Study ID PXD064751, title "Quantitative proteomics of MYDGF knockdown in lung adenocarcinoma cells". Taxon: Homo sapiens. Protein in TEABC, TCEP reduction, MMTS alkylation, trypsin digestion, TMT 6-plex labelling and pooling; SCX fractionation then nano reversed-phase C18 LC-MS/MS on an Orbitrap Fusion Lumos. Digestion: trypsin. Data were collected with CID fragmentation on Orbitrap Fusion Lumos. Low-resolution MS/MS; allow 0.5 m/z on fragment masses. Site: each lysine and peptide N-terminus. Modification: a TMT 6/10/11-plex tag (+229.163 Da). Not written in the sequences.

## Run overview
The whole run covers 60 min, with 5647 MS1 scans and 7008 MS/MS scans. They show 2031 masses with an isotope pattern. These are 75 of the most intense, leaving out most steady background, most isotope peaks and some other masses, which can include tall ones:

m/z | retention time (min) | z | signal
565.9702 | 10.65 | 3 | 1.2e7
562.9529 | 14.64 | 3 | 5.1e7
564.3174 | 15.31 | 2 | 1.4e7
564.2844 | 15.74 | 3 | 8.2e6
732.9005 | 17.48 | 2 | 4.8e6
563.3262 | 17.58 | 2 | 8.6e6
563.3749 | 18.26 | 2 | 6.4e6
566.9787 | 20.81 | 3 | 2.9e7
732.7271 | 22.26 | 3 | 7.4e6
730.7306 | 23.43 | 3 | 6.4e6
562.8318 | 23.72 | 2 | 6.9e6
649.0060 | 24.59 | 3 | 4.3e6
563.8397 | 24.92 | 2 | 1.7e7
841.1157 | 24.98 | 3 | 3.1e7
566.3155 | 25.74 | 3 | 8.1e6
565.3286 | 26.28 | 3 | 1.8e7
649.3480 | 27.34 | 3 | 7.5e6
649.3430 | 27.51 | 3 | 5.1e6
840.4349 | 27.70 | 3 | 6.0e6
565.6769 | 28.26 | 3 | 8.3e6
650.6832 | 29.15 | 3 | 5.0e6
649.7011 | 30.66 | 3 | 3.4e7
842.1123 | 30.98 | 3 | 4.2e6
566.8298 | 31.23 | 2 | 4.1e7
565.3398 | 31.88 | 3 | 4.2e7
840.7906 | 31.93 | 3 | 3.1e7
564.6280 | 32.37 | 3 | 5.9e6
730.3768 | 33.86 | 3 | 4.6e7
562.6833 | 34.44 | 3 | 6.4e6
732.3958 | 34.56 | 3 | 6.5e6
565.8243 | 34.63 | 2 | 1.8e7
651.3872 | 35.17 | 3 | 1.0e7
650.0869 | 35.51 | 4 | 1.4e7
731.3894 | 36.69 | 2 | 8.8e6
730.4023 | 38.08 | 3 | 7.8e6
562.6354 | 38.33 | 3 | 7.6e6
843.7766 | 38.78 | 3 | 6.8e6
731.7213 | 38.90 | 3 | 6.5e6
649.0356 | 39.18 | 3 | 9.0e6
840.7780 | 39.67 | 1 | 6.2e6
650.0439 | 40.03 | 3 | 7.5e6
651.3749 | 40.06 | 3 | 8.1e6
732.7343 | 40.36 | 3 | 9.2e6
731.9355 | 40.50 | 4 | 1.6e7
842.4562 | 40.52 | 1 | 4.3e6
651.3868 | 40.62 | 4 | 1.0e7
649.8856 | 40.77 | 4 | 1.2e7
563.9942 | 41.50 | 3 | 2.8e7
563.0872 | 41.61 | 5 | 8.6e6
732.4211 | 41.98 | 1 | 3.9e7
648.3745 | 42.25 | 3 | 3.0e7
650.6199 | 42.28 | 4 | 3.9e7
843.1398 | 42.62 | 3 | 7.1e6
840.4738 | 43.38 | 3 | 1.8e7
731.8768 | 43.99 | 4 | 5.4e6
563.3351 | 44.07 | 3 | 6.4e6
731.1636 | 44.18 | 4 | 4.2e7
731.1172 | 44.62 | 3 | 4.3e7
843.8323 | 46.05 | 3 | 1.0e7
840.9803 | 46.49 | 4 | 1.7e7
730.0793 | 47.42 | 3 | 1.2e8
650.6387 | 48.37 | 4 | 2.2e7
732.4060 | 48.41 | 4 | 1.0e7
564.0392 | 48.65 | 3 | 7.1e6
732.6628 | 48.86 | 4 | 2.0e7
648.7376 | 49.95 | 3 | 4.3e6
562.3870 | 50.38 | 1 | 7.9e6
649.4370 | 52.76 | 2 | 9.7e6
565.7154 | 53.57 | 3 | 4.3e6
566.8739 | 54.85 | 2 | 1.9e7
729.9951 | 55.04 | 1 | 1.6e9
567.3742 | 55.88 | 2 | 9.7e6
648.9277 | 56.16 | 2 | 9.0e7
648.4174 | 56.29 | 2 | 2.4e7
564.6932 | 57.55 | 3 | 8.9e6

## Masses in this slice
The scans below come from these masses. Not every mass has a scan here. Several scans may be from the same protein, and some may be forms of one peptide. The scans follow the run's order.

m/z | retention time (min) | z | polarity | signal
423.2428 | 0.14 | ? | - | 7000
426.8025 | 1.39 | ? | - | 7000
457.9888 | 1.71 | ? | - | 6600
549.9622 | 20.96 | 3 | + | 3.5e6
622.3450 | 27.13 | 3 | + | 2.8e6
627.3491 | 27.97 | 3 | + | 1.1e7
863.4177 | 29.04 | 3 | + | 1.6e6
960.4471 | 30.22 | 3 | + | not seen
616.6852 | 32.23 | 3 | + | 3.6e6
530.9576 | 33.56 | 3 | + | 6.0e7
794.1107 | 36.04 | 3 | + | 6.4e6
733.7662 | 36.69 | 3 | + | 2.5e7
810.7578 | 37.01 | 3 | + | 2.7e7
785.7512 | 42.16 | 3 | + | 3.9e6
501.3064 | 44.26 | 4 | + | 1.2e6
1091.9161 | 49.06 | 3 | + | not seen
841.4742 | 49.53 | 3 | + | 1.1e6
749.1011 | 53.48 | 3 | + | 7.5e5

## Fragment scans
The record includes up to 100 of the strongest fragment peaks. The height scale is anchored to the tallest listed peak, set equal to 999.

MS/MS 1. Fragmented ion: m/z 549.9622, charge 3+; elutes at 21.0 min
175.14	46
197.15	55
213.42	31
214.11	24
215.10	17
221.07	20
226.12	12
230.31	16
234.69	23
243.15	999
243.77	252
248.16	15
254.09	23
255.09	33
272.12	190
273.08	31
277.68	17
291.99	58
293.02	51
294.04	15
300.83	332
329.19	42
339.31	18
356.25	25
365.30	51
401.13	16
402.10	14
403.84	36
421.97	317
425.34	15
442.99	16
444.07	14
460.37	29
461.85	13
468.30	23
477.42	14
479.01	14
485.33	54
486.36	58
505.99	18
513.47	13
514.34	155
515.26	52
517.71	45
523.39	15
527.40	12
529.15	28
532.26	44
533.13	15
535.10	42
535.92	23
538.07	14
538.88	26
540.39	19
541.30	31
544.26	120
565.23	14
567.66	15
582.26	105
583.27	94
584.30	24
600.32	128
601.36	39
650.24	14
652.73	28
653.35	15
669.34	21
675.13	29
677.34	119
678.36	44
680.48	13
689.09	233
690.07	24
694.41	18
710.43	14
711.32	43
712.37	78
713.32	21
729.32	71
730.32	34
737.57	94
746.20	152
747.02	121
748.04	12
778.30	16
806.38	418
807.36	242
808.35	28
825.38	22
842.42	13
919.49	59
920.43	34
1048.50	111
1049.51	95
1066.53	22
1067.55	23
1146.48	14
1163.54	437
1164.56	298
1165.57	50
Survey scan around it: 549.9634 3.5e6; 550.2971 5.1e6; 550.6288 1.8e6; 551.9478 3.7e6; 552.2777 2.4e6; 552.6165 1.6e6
ID: NGLYEIEN(deam)GRPR [99%]
Source protein: ADP-ribose pyrophosphatase, mitochondrial (NUDT9, Q9BW91)
Peaks accounted for: y1 = 175.14; y4++ = 243.15; y2-H2O = 254.09; y2-NH3 = 255.09; y2 = 272.12; y5++ = 300.83; y6++ = 365.30; y7++ = 421.97; b6++ = 460.37; y4 = 485.33; b3 = 514.34; b3 isotope = 515.26; parent-H2O+++ = 544.26; b8++ or y5-H2O = 582.26; y5 = 600.32; y5 isotope = 601.36; y11++ = 652.73; b4 = 677.34; b4 isotope = 678.36; b10++ = 689.09; y6-H2O = 711.32; y6 = 729.32; y6 isotope = 730.32; b11++ = 737.57; b5 = 806.38; b5 isotope = 807.36; y7-NH3 = 825.38; y7 = 842.42; b6 = 919.49; b6 isotope = 920.43; b7 = 1048.50; b8 = 1163.54; b8 isotope = 1164.56

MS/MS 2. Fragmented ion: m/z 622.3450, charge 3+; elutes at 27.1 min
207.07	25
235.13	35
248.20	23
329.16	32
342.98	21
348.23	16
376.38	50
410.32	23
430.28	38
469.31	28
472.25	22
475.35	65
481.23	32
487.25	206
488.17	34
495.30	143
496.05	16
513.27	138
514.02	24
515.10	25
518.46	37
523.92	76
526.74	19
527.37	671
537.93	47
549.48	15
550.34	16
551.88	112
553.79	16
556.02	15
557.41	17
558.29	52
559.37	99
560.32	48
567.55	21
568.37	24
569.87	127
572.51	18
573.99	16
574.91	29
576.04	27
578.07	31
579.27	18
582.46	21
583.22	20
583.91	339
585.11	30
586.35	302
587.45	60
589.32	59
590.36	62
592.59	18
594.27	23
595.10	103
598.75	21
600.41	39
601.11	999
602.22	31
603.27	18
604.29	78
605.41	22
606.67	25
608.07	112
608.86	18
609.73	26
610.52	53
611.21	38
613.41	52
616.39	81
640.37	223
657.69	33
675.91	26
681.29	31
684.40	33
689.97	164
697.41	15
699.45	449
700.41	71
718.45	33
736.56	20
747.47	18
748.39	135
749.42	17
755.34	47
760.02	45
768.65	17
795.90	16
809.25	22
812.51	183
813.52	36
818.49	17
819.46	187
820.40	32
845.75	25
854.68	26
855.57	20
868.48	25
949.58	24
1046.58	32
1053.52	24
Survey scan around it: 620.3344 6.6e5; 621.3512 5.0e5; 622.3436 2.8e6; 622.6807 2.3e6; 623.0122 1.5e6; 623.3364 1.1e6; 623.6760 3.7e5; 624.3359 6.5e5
ID: LQ(deam)M(ox)EAPHIIVGTPGR [98%]
Source protein: Eukaryotic initiation factor 4A-I (EIF4A1, P60842)
Peaks accounted for: y3 = 329.16; y4 = 430.28; y5-H2O = 469.31; b2 = 472.25; y9++ = 475.35; y5 = 487.25; y5 isotope = 488.17; y10++ = 523.92; b7++ = 527.37; y11++ = 559.37; y6-H2O = 568.37; b8++ = 583.91; y6 = 586.35; y6 isotope = 587.45; parent-H2O+++ = 616.39; b9++ = 640.37; b10++ = 689.97; y7 = 699.45; y7 isotope = 700.41; b11++ = 718.45; b4 = 748.39; b4 isotope = 749.42; y8 = 812.51; y8 isotope = 813.52; b5 = 819.46; b5 isotope = 820.40; y9 = 949.58; y10 = 1046.58; b7 = 1053.52

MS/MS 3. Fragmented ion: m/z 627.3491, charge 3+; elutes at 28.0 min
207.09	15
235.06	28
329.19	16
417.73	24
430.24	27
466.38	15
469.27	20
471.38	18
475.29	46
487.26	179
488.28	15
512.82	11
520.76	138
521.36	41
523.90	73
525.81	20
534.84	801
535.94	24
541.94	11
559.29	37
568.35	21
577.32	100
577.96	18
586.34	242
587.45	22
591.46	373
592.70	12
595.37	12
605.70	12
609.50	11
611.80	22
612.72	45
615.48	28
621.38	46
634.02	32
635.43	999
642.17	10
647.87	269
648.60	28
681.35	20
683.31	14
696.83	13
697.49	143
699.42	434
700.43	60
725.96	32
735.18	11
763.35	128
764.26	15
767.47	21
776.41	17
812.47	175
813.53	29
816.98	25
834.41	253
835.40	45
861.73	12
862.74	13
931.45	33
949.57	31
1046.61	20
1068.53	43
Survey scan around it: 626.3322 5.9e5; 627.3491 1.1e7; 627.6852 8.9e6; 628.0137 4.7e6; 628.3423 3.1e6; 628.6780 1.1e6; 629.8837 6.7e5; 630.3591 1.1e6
Against scan 2, the neutral mass is about 15.01 Da heavier. The peaks in common include scan 2's y6, y7, y8, y9, y9++, y10, y10++ and y11++. Moved by the same mass, divided by the ion's charge: scan 2's b4 to 763.35, b5 to 834.41, b7 to 1068.53, b7++ to 534.84, b8++ to 591.46.
ID: LQM(diox)EAPHIIVGTPGR [90%]
Source protein: Eukaryotic initiation factor 4A-I (EIF4A1, P60842)
Peaks accounted for: y4 = 430.24; y9++ = 475.29; y5 = 487.26; y5 isotope = 488.28; y10++ = 523.90; b7-H2O++ = 525.81; b7++ = 534.84; y11++ = 559.29; y6-H2O = 568.35; y6 = 586.34; y6 isotope = 587.45; b8++ = 591.46; b9++ = 647.87; y7-H2O = 681.35; b10++ = 697.49; y7 = 699.42; y7 isotope = 700.43; b11++ = 725.96; b4 = 763.35; b4 isotope = 764.26; b12-H2O++ = 767.47; y8 = 812.47; y8 isotope = 813.53; b5 = 834.41; b5 isotope = 835.40; b6 = 931.45; y9 = 949.57; y10 = 1046.61; b7 = 1068.53

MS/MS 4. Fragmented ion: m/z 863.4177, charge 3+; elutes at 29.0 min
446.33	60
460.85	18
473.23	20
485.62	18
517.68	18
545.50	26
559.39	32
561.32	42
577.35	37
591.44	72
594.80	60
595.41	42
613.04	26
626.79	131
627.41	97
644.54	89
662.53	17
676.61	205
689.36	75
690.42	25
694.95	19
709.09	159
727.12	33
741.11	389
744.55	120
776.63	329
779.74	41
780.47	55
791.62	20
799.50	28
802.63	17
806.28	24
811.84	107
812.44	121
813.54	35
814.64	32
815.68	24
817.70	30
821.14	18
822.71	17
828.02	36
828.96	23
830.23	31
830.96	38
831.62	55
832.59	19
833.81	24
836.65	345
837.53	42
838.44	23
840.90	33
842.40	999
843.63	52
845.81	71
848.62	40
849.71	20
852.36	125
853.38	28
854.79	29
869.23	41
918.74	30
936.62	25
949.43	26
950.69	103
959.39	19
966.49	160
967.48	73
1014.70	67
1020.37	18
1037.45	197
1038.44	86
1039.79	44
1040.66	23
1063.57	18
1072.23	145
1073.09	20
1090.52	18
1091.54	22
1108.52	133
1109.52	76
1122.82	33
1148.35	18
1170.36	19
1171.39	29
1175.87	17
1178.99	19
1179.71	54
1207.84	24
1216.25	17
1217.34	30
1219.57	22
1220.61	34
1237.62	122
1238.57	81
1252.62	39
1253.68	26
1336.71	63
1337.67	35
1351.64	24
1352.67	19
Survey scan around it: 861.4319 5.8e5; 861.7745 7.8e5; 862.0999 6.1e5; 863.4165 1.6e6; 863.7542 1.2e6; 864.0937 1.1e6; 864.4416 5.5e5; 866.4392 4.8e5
ID: REM(ox)EENFAVEAANYQDTIGR [99%]
Source protein: Vimentin (VIM, P08670)
Peaks accounted for: y4 = 446.33; y5 = 561.32; b8++ = 626.79; b9++ = 676.61; y6 = 689.36; y6 isotope = 690.42; b10++ = 741.11; b11++ = 776.63; b12++ = 811.84; y7 = 852.36; y7 isotope = 853.38; y8-NH3 = 949.43; b14++ = 950.69; y8 = 966.49; y8 isotope = 967.48; y9 = 1037.45; y9 isotope = 1038.44; b16++ = 1072.23; y10 = 1108.52; y10 isotope = 1109.52; y11 = 1237.62; y11 isotope = 1238.57; b8 = 1252.62; b8 isotope = 1253.68; y12 = 1336.71; y12 isotope = 1337.67; b9 = 1351.64; b9 isotope = 1352.67

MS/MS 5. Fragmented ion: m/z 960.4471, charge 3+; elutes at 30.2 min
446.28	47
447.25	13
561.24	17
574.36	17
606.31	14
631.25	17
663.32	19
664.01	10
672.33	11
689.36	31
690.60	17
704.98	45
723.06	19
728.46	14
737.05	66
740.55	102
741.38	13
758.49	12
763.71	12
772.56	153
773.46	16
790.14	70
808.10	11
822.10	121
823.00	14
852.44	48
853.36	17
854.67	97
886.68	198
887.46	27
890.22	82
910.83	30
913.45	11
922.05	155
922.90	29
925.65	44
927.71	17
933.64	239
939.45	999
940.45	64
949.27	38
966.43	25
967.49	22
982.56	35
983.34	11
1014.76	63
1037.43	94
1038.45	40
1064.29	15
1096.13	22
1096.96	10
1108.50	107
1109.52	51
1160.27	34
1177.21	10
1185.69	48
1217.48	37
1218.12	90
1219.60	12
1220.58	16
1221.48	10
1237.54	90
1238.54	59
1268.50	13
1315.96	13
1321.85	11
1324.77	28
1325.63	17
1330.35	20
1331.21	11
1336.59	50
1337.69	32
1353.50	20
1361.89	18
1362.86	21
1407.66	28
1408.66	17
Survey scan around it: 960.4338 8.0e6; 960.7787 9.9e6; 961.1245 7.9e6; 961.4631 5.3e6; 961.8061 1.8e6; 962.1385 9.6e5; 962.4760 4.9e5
Against scan 4, the neutral mass is about 291.09 Da heavier. Recurring here: that scan's y4, y6, y7, y8, y9, y10, y11 and y12. Moved by the same mass, divided by the ion's charge: that scan's b8++ to 772.56 (b10++ here), b9++ to 822.10 (b11++ here), b10++ to 886.68 (b12++ here), b11++ to 922.05 (b13++ here), b14++ to 1096.13 (b16++ here).
ID: QM(ox)REM(diox)EENFAVEAANYQDTIGR [85%]
Source protein: Vimentin (VIM, P08670)
Peaks accounted for: y4 = 446.28; y4 isotope = 447.25; y6 = 689.36; b10++ = 772.56; b11++ = 822.10; y7 = 852.44; y7 isotope = 853.36; b12++ = 886.68; b13++ = 922.05; y8 = 966.43; y9 = 1037.43; y9 isotope = 1038.45; b16++ = 1096.13; y10 = 1108.50; y10 isotope = 1109.52; b17++ = 1160.27; b18++ = 1217.48; y11 = 1237.54; y11 isotope = 1238.54; b20++ = 1324.77; y12 = 1336.59; y12 isotope = 1337.69; y13 = 1407.66; y13 isotope = 1408.66

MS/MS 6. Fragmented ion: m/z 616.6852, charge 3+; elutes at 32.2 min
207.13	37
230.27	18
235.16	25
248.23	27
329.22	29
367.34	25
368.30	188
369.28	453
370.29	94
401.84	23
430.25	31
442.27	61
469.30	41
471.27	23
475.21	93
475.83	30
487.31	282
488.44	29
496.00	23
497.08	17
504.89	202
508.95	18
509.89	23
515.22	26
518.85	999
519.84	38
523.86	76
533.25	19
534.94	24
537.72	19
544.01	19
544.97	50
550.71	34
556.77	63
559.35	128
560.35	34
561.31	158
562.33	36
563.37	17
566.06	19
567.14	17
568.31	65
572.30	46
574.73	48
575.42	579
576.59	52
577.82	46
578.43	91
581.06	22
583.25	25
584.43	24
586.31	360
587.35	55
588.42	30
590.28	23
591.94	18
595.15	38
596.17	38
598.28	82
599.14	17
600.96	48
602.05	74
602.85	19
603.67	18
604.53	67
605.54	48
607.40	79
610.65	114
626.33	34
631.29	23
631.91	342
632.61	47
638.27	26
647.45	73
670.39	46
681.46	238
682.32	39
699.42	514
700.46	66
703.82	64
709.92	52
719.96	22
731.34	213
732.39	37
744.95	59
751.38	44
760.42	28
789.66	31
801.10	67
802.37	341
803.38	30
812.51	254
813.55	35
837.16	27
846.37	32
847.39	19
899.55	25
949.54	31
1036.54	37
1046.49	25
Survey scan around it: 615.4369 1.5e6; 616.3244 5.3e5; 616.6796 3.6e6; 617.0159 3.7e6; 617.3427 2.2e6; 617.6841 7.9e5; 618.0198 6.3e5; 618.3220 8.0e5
Relative to scan 3, the neutral mass is about 31.99 Da lighter. Shared peaks include that scan's y6, y7, y8, y9, y9++, y10, y10++ and y11++. Moved by the same mass, divided by the ion's charge: that scan's b4 to 731.34, b5 to 802.37, b6 to 899.55, b7 to 1036.54, b7++ to 518.85.
ID: LQMEAPHIIVGTPGR [99%]
Source protein: Eukaryotic initiation factor 4A-I (EIF4A1, P60842)
Peaks accounted for: y3 = 329.22; y4 = 430.25; b2 = 471.27; y9++ = 475.21; y5 = 487.31; y5 isotope = 488.44; b7++ = 518.85; y10++ = 523.86; y11++ = 559.35; y6-H2O = 568.31; b8++ = 575.42; y6 = 586.31; y6 isotope = 587.35; parent-H2O+++ = 610.65; b9++ = 631.91; b10++ = 681.46; y7 = 699.42; y7 isotope = 700.46; b11++ = 709.92; b4 = 731.34; b4 isotope = 732.39; b12++ = 760.42; b5 = 802.37; b5 isotope = 803.38; y8 = 812.51; y8 isotope = 813.55; b6 = 899.55; y9 = 949.54; b7 = 1036.54; y10 = 1046.49

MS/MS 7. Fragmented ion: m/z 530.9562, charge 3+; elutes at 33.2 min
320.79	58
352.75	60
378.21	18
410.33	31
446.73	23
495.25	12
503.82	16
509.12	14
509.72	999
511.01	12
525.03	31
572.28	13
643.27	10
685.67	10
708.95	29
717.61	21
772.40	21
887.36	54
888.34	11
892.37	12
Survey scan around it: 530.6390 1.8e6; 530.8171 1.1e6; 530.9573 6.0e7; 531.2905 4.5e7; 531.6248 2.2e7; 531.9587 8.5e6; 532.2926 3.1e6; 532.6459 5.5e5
ID: DNLAEDIM(ox)RLR [90%]
Source protein: Vimentin (VIM, P08670)
Peaks accounted for: y5++ = 352.75; parent-H2O+++ = 525.03; b10++ = 708.95; b5 = 772.40; b6 = 887.36; b6 isotope = 888.34

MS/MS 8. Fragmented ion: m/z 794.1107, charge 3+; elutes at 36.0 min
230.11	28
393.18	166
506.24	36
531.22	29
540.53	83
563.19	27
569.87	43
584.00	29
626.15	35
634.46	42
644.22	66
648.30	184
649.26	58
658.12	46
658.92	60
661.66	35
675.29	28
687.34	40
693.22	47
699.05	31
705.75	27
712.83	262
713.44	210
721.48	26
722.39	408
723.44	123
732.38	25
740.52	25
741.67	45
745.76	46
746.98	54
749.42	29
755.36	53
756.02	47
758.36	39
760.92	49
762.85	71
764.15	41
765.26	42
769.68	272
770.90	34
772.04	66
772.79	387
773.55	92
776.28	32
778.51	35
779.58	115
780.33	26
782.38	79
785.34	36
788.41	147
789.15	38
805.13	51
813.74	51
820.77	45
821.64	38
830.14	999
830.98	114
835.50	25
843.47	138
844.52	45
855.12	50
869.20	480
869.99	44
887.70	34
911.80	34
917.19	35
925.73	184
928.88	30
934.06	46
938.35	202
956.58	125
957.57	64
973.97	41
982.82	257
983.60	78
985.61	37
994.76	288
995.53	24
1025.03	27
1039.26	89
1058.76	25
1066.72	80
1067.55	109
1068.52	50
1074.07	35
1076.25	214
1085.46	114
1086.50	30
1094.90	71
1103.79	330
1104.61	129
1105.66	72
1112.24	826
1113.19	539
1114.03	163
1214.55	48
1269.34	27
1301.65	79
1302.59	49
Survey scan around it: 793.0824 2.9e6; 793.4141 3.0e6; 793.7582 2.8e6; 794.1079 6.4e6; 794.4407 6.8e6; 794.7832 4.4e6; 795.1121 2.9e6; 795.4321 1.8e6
ID: YITDKSEEIAQINLER [99%]
Source protein: Centromere protein S (CENPS, Q8N2Z9)
Peaks accounted for: b1 = 393.18; b2 = 506.24; y4 = 531.22; b5++ = 540.53; b7++ = 648.30; b8++ = 712.83; b4 = 722.39; b4 isotope = 723.44; y6-NH3 = 755.36; b9++ = 769.68; parent-H2O+++ = 788.41; y12++ = 830.14; y7 = 843.47; y7 isotope = 844.52; b11++ = 869.20; b12++ = 925.73; y14++ = 938.35; y8 = 956.58; y8 isotope = 957.57; b13++ = 982.82; y15++ = 994.76; b14++ = 1039.26; y9-H2O = 1067.55; y9 = 1085.46; y9 isotope = 1086.50; b15++ = 1103.79; y10 = 1214.55; y11 = 1301.65; y11 isotope = 1302.59

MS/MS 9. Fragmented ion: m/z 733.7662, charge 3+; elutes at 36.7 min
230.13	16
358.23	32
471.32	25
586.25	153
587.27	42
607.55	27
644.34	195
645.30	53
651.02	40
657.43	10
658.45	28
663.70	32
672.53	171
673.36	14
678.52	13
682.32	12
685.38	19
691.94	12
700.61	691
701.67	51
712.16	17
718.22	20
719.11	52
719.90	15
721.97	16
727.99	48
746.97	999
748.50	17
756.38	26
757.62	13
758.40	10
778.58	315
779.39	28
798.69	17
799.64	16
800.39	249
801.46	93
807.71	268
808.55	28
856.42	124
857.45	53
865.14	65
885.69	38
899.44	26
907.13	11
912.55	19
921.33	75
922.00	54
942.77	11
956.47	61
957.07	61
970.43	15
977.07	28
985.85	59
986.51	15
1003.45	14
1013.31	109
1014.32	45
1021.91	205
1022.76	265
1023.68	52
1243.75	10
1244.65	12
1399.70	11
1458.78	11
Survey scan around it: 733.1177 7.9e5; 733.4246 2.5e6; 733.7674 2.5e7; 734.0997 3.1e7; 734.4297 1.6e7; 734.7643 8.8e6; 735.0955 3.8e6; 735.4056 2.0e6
ID: QIDVDVSKPDLTAALR [99%]
Source protein: Vimentin (VIM, P08670)
Peaks accounted for: b1 = 358.23; b2 = 471.32; b3 = 586.25; b3 isotope = 587.27; y9++ = 607.55; y6 = 644.34; y6 isotope = 645.30; y10++ = 651.02; b8++ = 672.53; y11++ = 700.61; parent-H2O+++ = 727.99; b10++ = 778.58; b5 = 800.39; b5 isotope = 801.46; y13++ = 807.71; y8 = 856.42; y8 isotope = 857.45; y14++ = 865.14; b12++ = 885.69; b6 = 899.44; b14++ = 956.47; b15++ = 1013.31

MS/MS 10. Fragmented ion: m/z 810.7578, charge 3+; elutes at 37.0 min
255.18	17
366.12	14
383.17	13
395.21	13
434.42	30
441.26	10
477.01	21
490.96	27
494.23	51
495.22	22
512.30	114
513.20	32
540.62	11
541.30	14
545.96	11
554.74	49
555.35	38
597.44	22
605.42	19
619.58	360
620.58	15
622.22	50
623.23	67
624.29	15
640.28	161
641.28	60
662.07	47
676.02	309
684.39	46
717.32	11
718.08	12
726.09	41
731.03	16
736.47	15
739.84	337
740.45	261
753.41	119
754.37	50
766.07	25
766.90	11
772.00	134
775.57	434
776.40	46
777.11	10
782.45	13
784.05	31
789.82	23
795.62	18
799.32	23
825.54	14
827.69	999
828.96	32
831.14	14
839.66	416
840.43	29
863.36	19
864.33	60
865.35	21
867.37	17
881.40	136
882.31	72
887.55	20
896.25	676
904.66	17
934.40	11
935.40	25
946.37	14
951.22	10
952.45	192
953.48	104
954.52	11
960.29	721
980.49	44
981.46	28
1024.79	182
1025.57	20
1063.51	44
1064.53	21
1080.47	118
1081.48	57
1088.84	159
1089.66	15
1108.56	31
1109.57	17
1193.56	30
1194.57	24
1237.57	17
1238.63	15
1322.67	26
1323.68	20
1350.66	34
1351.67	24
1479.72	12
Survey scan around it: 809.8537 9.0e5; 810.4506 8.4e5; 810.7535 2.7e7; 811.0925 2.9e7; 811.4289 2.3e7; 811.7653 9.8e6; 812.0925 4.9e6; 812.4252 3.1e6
ID: LHEEEIQELQAQIQEQHV [99%]
Source protein: Vimentin (VIM, P08670)
Peaks accounted for: b5++ = 434.42; b6++ = 490.96; y4-H2O = 494.23; y4 = 512.30; y4 isotope = 513.20; b7++ = 554.74; y10++ = 597.44; b8++ = 619.58; y5-H2O = 622.22; y5-NH3 = 623.23; y5-NH3 isotope = 624.29; y5 = 640.28; y5 isotope = 641.28; y11++ = 662.07; b9++ = 676.02; y12++ = 726.09; b10++ = 739.84; y6 = 753.41; y6 isotope = 754.37; b17+++ = 772.00; b11++ = 775.57; b12++ = 839.66; y7-NH3 = 864.33; y7-NH3 isotope = 865.35; y7 = 881.40; y7 isotope = 882.31; b13++ = 896.25; y8-NH3 = 935.40; y8 = 952.45; y8 isotope = 953.48; b14++ = 960.29; b6 = 980.49; b6 isotope = 981.46; b15++ = 1024.79; y9-NH3 = 1063.51; y9-NH3 isotope = 1064.53; y9 = 1080.47; y9 isotope = 1081.48; b16++ = 1088.84; b7 = 1108.56; b7 isotope = 1109.57; y10 = 1193.56; y10 isotope = 1194.57; y11 = 1322.67; y11 isotope = 1323.68; b9 = 1350.66; b9 isotope = 1351.67

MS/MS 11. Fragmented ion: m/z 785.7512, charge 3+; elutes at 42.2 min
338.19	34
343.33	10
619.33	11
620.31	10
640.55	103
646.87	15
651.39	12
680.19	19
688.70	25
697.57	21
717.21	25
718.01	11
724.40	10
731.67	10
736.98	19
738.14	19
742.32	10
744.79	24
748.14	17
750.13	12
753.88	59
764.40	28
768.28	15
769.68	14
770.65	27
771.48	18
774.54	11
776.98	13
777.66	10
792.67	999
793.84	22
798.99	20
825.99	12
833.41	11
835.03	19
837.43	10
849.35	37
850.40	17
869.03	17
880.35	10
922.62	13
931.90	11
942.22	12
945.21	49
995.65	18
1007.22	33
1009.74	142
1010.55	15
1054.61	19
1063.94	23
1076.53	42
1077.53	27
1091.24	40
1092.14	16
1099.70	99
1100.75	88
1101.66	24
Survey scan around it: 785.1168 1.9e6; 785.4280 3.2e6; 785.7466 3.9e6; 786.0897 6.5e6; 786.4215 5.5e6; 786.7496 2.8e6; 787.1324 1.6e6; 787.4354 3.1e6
ID: IFETLQDKYYEEYR [99%]
Source protein: Tuftelin-interacting protein 11 (TFIP11, Q9UBB9)
Peaks accounted for: y2 = 338.19; y7++ = 640.55; b9++ = 798.99; b11++ = 945.21; y13++ = 1007.22; b12++ = 1009.74; b7 = 1076.53; b7 isotope = 1077.53; b13++ = 1091.24

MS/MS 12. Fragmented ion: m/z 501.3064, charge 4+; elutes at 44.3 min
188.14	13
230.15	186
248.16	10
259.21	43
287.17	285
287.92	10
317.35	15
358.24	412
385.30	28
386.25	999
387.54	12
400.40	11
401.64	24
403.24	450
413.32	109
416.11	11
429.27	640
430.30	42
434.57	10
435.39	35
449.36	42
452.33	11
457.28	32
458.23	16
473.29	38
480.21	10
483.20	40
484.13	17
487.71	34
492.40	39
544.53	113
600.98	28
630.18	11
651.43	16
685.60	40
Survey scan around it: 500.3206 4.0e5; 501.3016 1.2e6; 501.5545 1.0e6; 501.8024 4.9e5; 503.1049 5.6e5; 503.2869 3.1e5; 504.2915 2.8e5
ID: GVDEATIIDILTKR [99%]
Source protein: Annexin A1 (ANXA1, P04083)
Peaks accounted for: a1 = 259.21; b1 = 287.17; a2 = 358.24; b2 = 386.25; b7-H2O++ = 449.36; a3 = 473.29; b3-H2O = 483.20; b3-H2O isotope = 484.13; y7++ = 544.53; y8++ = 600.98; b11++ = 685.60

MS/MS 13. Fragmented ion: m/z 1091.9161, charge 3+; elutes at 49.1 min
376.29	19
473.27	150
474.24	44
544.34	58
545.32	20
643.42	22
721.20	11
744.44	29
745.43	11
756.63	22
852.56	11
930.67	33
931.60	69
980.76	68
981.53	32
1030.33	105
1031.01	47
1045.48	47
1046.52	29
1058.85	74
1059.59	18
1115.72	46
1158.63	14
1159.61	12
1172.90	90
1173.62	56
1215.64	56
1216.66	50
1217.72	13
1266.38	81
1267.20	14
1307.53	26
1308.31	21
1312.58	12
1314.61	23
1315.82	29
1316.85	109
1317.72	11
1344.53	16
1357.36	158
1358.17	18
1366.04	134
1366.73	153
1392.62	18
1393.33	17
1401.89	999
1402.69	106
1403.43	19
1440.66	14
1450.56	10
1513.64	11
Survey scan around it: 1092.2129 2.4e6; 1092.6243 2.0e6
ID: DGHFALEELAQAGYEVVGLDWTVAPK [99%]
Source protein: Uroporphyrinogen decarboxylase (UROD, P06132)
Peaks accounted for: y2 = 473.27; y2 isotope = 474.24; y3 = 544.34; y3 isotope = 545.32; y4 = 643.42; y5 = 744.44; y5 isotope = 745.43; b12++ = 756.63; y6 = 930.67; b17++ = 1030.33; y7 = 1045.48; y7 isotope = 1046.52; y8 = 1158.63; y8 isotope = 1159.61; b20++ = 1172.90; y9 = 1215.64; y9 isotope = 1216.66; y10 = 1314.61; b23-NH3++ = 1357.36; b23++ = 1366.04; b11 = 1440.66

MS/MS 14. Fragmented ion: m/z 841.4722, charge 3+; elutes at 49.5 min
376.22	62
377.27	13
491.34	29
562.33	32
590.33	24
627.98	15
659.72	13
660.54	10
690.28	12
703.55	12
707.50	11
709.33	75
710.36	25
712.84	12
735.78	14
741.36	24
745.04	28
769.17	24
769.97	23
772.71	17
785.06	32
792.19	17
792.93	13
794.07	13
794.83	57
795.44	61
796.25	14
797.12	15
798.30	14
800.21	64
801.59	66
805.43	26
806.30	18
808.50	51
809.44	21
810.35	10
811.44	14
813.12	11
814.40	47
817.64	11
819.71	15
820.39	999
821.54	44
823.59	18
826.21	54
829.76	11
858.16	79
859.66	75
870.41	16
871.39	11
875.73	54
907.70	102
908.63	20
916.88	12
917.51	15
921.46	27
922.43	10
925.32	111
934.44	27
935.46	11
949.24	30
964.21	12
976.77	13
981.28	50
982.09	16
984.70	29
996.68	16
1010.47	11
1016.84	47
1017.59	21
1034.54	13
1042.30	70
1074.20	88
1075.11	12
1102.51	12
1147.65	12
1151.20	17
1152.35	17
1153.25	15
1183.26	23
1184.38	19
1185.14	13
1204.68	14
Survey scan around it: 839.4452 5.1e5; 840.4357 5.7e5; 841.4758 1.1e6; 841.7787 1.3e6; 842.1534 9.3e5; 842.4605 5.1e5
ID: M(ox)LAEDELRDAVLLVFAN(deam)K [99%]
Source protein: ADP-ribosylation factor 1 (ARF1, P84077) (or a close relative)
Peaks accounted for: y1 = 376.22; y2 = 491.34; y3 = 562.33; y4 = 709.33; y4 isotope = 710.36; b11++ = 745.04; b12++ = 801.59; b5 = 805.43; y5 = 808.50; y5 isotope = 809.44; b13++ = 858.16; y13++ = 859.66; b14++ = 907.70; y6 = 921.46; y6 isotope = 922.43; b6 = 934.44; b6 isotope = 935.46; b17++ = 1074.20

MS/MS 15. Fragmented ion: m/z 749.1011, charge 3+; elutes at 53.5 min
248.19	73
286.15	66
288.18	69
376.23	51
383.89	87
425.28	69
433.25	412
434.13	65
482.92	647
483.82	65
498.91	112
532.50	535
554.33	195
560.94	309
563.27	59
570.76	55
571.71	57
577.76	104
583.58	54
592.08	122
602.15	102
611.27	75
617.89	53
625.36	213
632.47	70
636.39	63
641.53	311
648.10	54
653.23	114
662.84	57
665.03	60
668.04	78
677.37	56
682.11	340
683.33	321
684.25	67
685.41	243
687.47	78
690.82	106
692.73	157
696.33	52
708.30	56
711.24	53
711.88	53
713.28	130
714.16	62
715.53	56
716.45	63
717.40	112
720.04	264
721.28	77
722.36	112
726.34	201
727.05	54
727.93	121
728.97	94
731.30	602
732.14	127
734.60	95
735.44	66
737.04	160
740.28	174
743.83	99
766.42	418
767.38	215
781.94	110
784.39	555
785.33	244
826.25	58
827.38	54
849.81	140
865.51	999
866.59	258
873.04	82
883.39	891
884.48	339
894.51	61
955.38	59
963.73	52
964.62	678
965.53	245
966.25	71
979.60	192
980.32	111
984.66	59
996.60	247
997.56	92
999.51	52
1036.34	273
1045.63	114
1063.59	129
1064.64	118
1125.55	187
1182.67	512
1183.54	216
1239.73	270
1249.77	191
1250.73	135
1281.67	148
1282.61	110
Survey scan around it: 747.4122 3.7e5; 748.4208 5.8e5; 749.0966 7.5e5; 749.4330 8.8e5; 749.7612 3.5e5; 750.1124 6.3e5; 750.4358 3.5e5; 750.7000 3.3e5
ID: FYLLVVVGEIVTEEHLR [99%]
Source protein: Microtubule-associated protein 1B (MAP1B, P46821)
Peaks accounted for: y2 = 288.18; y3 = 425.28; b5++ = 433.25; b6++ = 482.92; y8++ = 498.91; b7++ = 532.50; y4 = 554.33; b8++ = 560.94; y9++ = 563.27; y10++ = 592.08; a3 or b9++ = 625.36; y11++ = 641.53; b10++ = 682.11; y5 = 683.33; y5 isotope = 684.25; y12++ = 690.82; b11++ = 731.30; y13++ = 740.28; b4 = 766.42; b12++ = 781.94; y6 = 784.39; y6 isotope = 785.33; b5 = 865.51; b5 isotope = 866.59; y7 = 883.39; y7 isotope = 884.48; b6 = 964.62; b6 isotope = 965.53; b15++ = 979.60; y8 = 996.60; y8 isotope = 997.56; b16++ = 1036.34; b7-H2O = 1045.63; b7 = 1063.59; y9 = 1125.55; y10 = 1182.67; y10 isotope = 1183.54; b9 = 1249.77; b9 isotope = 1250.73; y11 = 1281.67; y11 isotope = 1282.61

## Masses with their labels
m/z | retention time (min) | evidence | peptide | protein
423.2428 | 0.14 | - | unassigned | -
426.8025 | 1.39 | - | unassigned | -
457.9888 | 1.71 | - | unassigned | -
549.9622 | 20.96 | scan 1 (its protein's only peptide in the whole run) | NGLYEIEN(deam)GRPR | NUDT9 (rests on one peptide)
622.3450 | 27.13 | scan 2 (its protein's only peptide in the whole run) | LQ(deam)M(ox)EAPHIIVGTPGR | EIF4A1 (rests on one peptide)
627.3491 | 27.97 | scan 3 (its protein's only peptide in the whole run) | LQM(diox)EAPHIIVGTPGR | EIF4A1 (rests on one peptide)
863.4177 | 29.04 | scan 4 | REM(ox)EENFAVEAANYQDTIGR | VIM
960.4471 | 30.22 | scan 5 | QM(ox)REM(diox)EENFAVEAANYQDTIGR | VIM
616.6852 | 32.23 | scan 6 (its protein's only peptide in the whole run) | LQMEAPHIIVGTPGR | EIF4A1 (rests on one peptide)
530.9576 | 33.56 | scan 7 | DNLAEDIM(ox)RLR | VIM
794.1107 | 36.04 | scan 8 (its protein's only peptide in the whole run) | YITDKSEEIAQINLER | CENPS (rests on one peptide)
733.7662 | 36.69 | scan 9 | QIDVDVSKPDLTAALR | VIM
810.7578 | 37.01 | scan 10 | LHEEEIQELQAQIQEQHV | VIM
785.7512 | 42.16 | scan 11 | IFETLQDKYYEEYR | TFIP11
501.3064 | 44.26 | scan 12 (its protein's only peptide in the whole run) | GVDEATIIDILTKR | ANXA1 (rests on one peptide)
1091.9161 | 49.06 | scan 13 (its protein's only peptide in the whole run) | DGHFALEELAQAGYEVVGLDWTVAPK | UROD (rests on one peptide)
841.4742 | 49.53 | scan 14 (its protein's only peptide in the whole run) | M(ox)LAEDELRDAVLLVFAN(deam)K | ARF1 (or a close relative) (rests on one peptide)
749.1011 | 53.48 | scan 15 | FYLLVVVGEIVTEEHLR | MAP1B

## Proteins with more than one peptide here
- Scans 4, 5, 7, 9 and 10: 5 peptides of Vimentin (VIM, P08670). These scans cover residues 176-186, 237-270 and 343-364 of its 466 residues.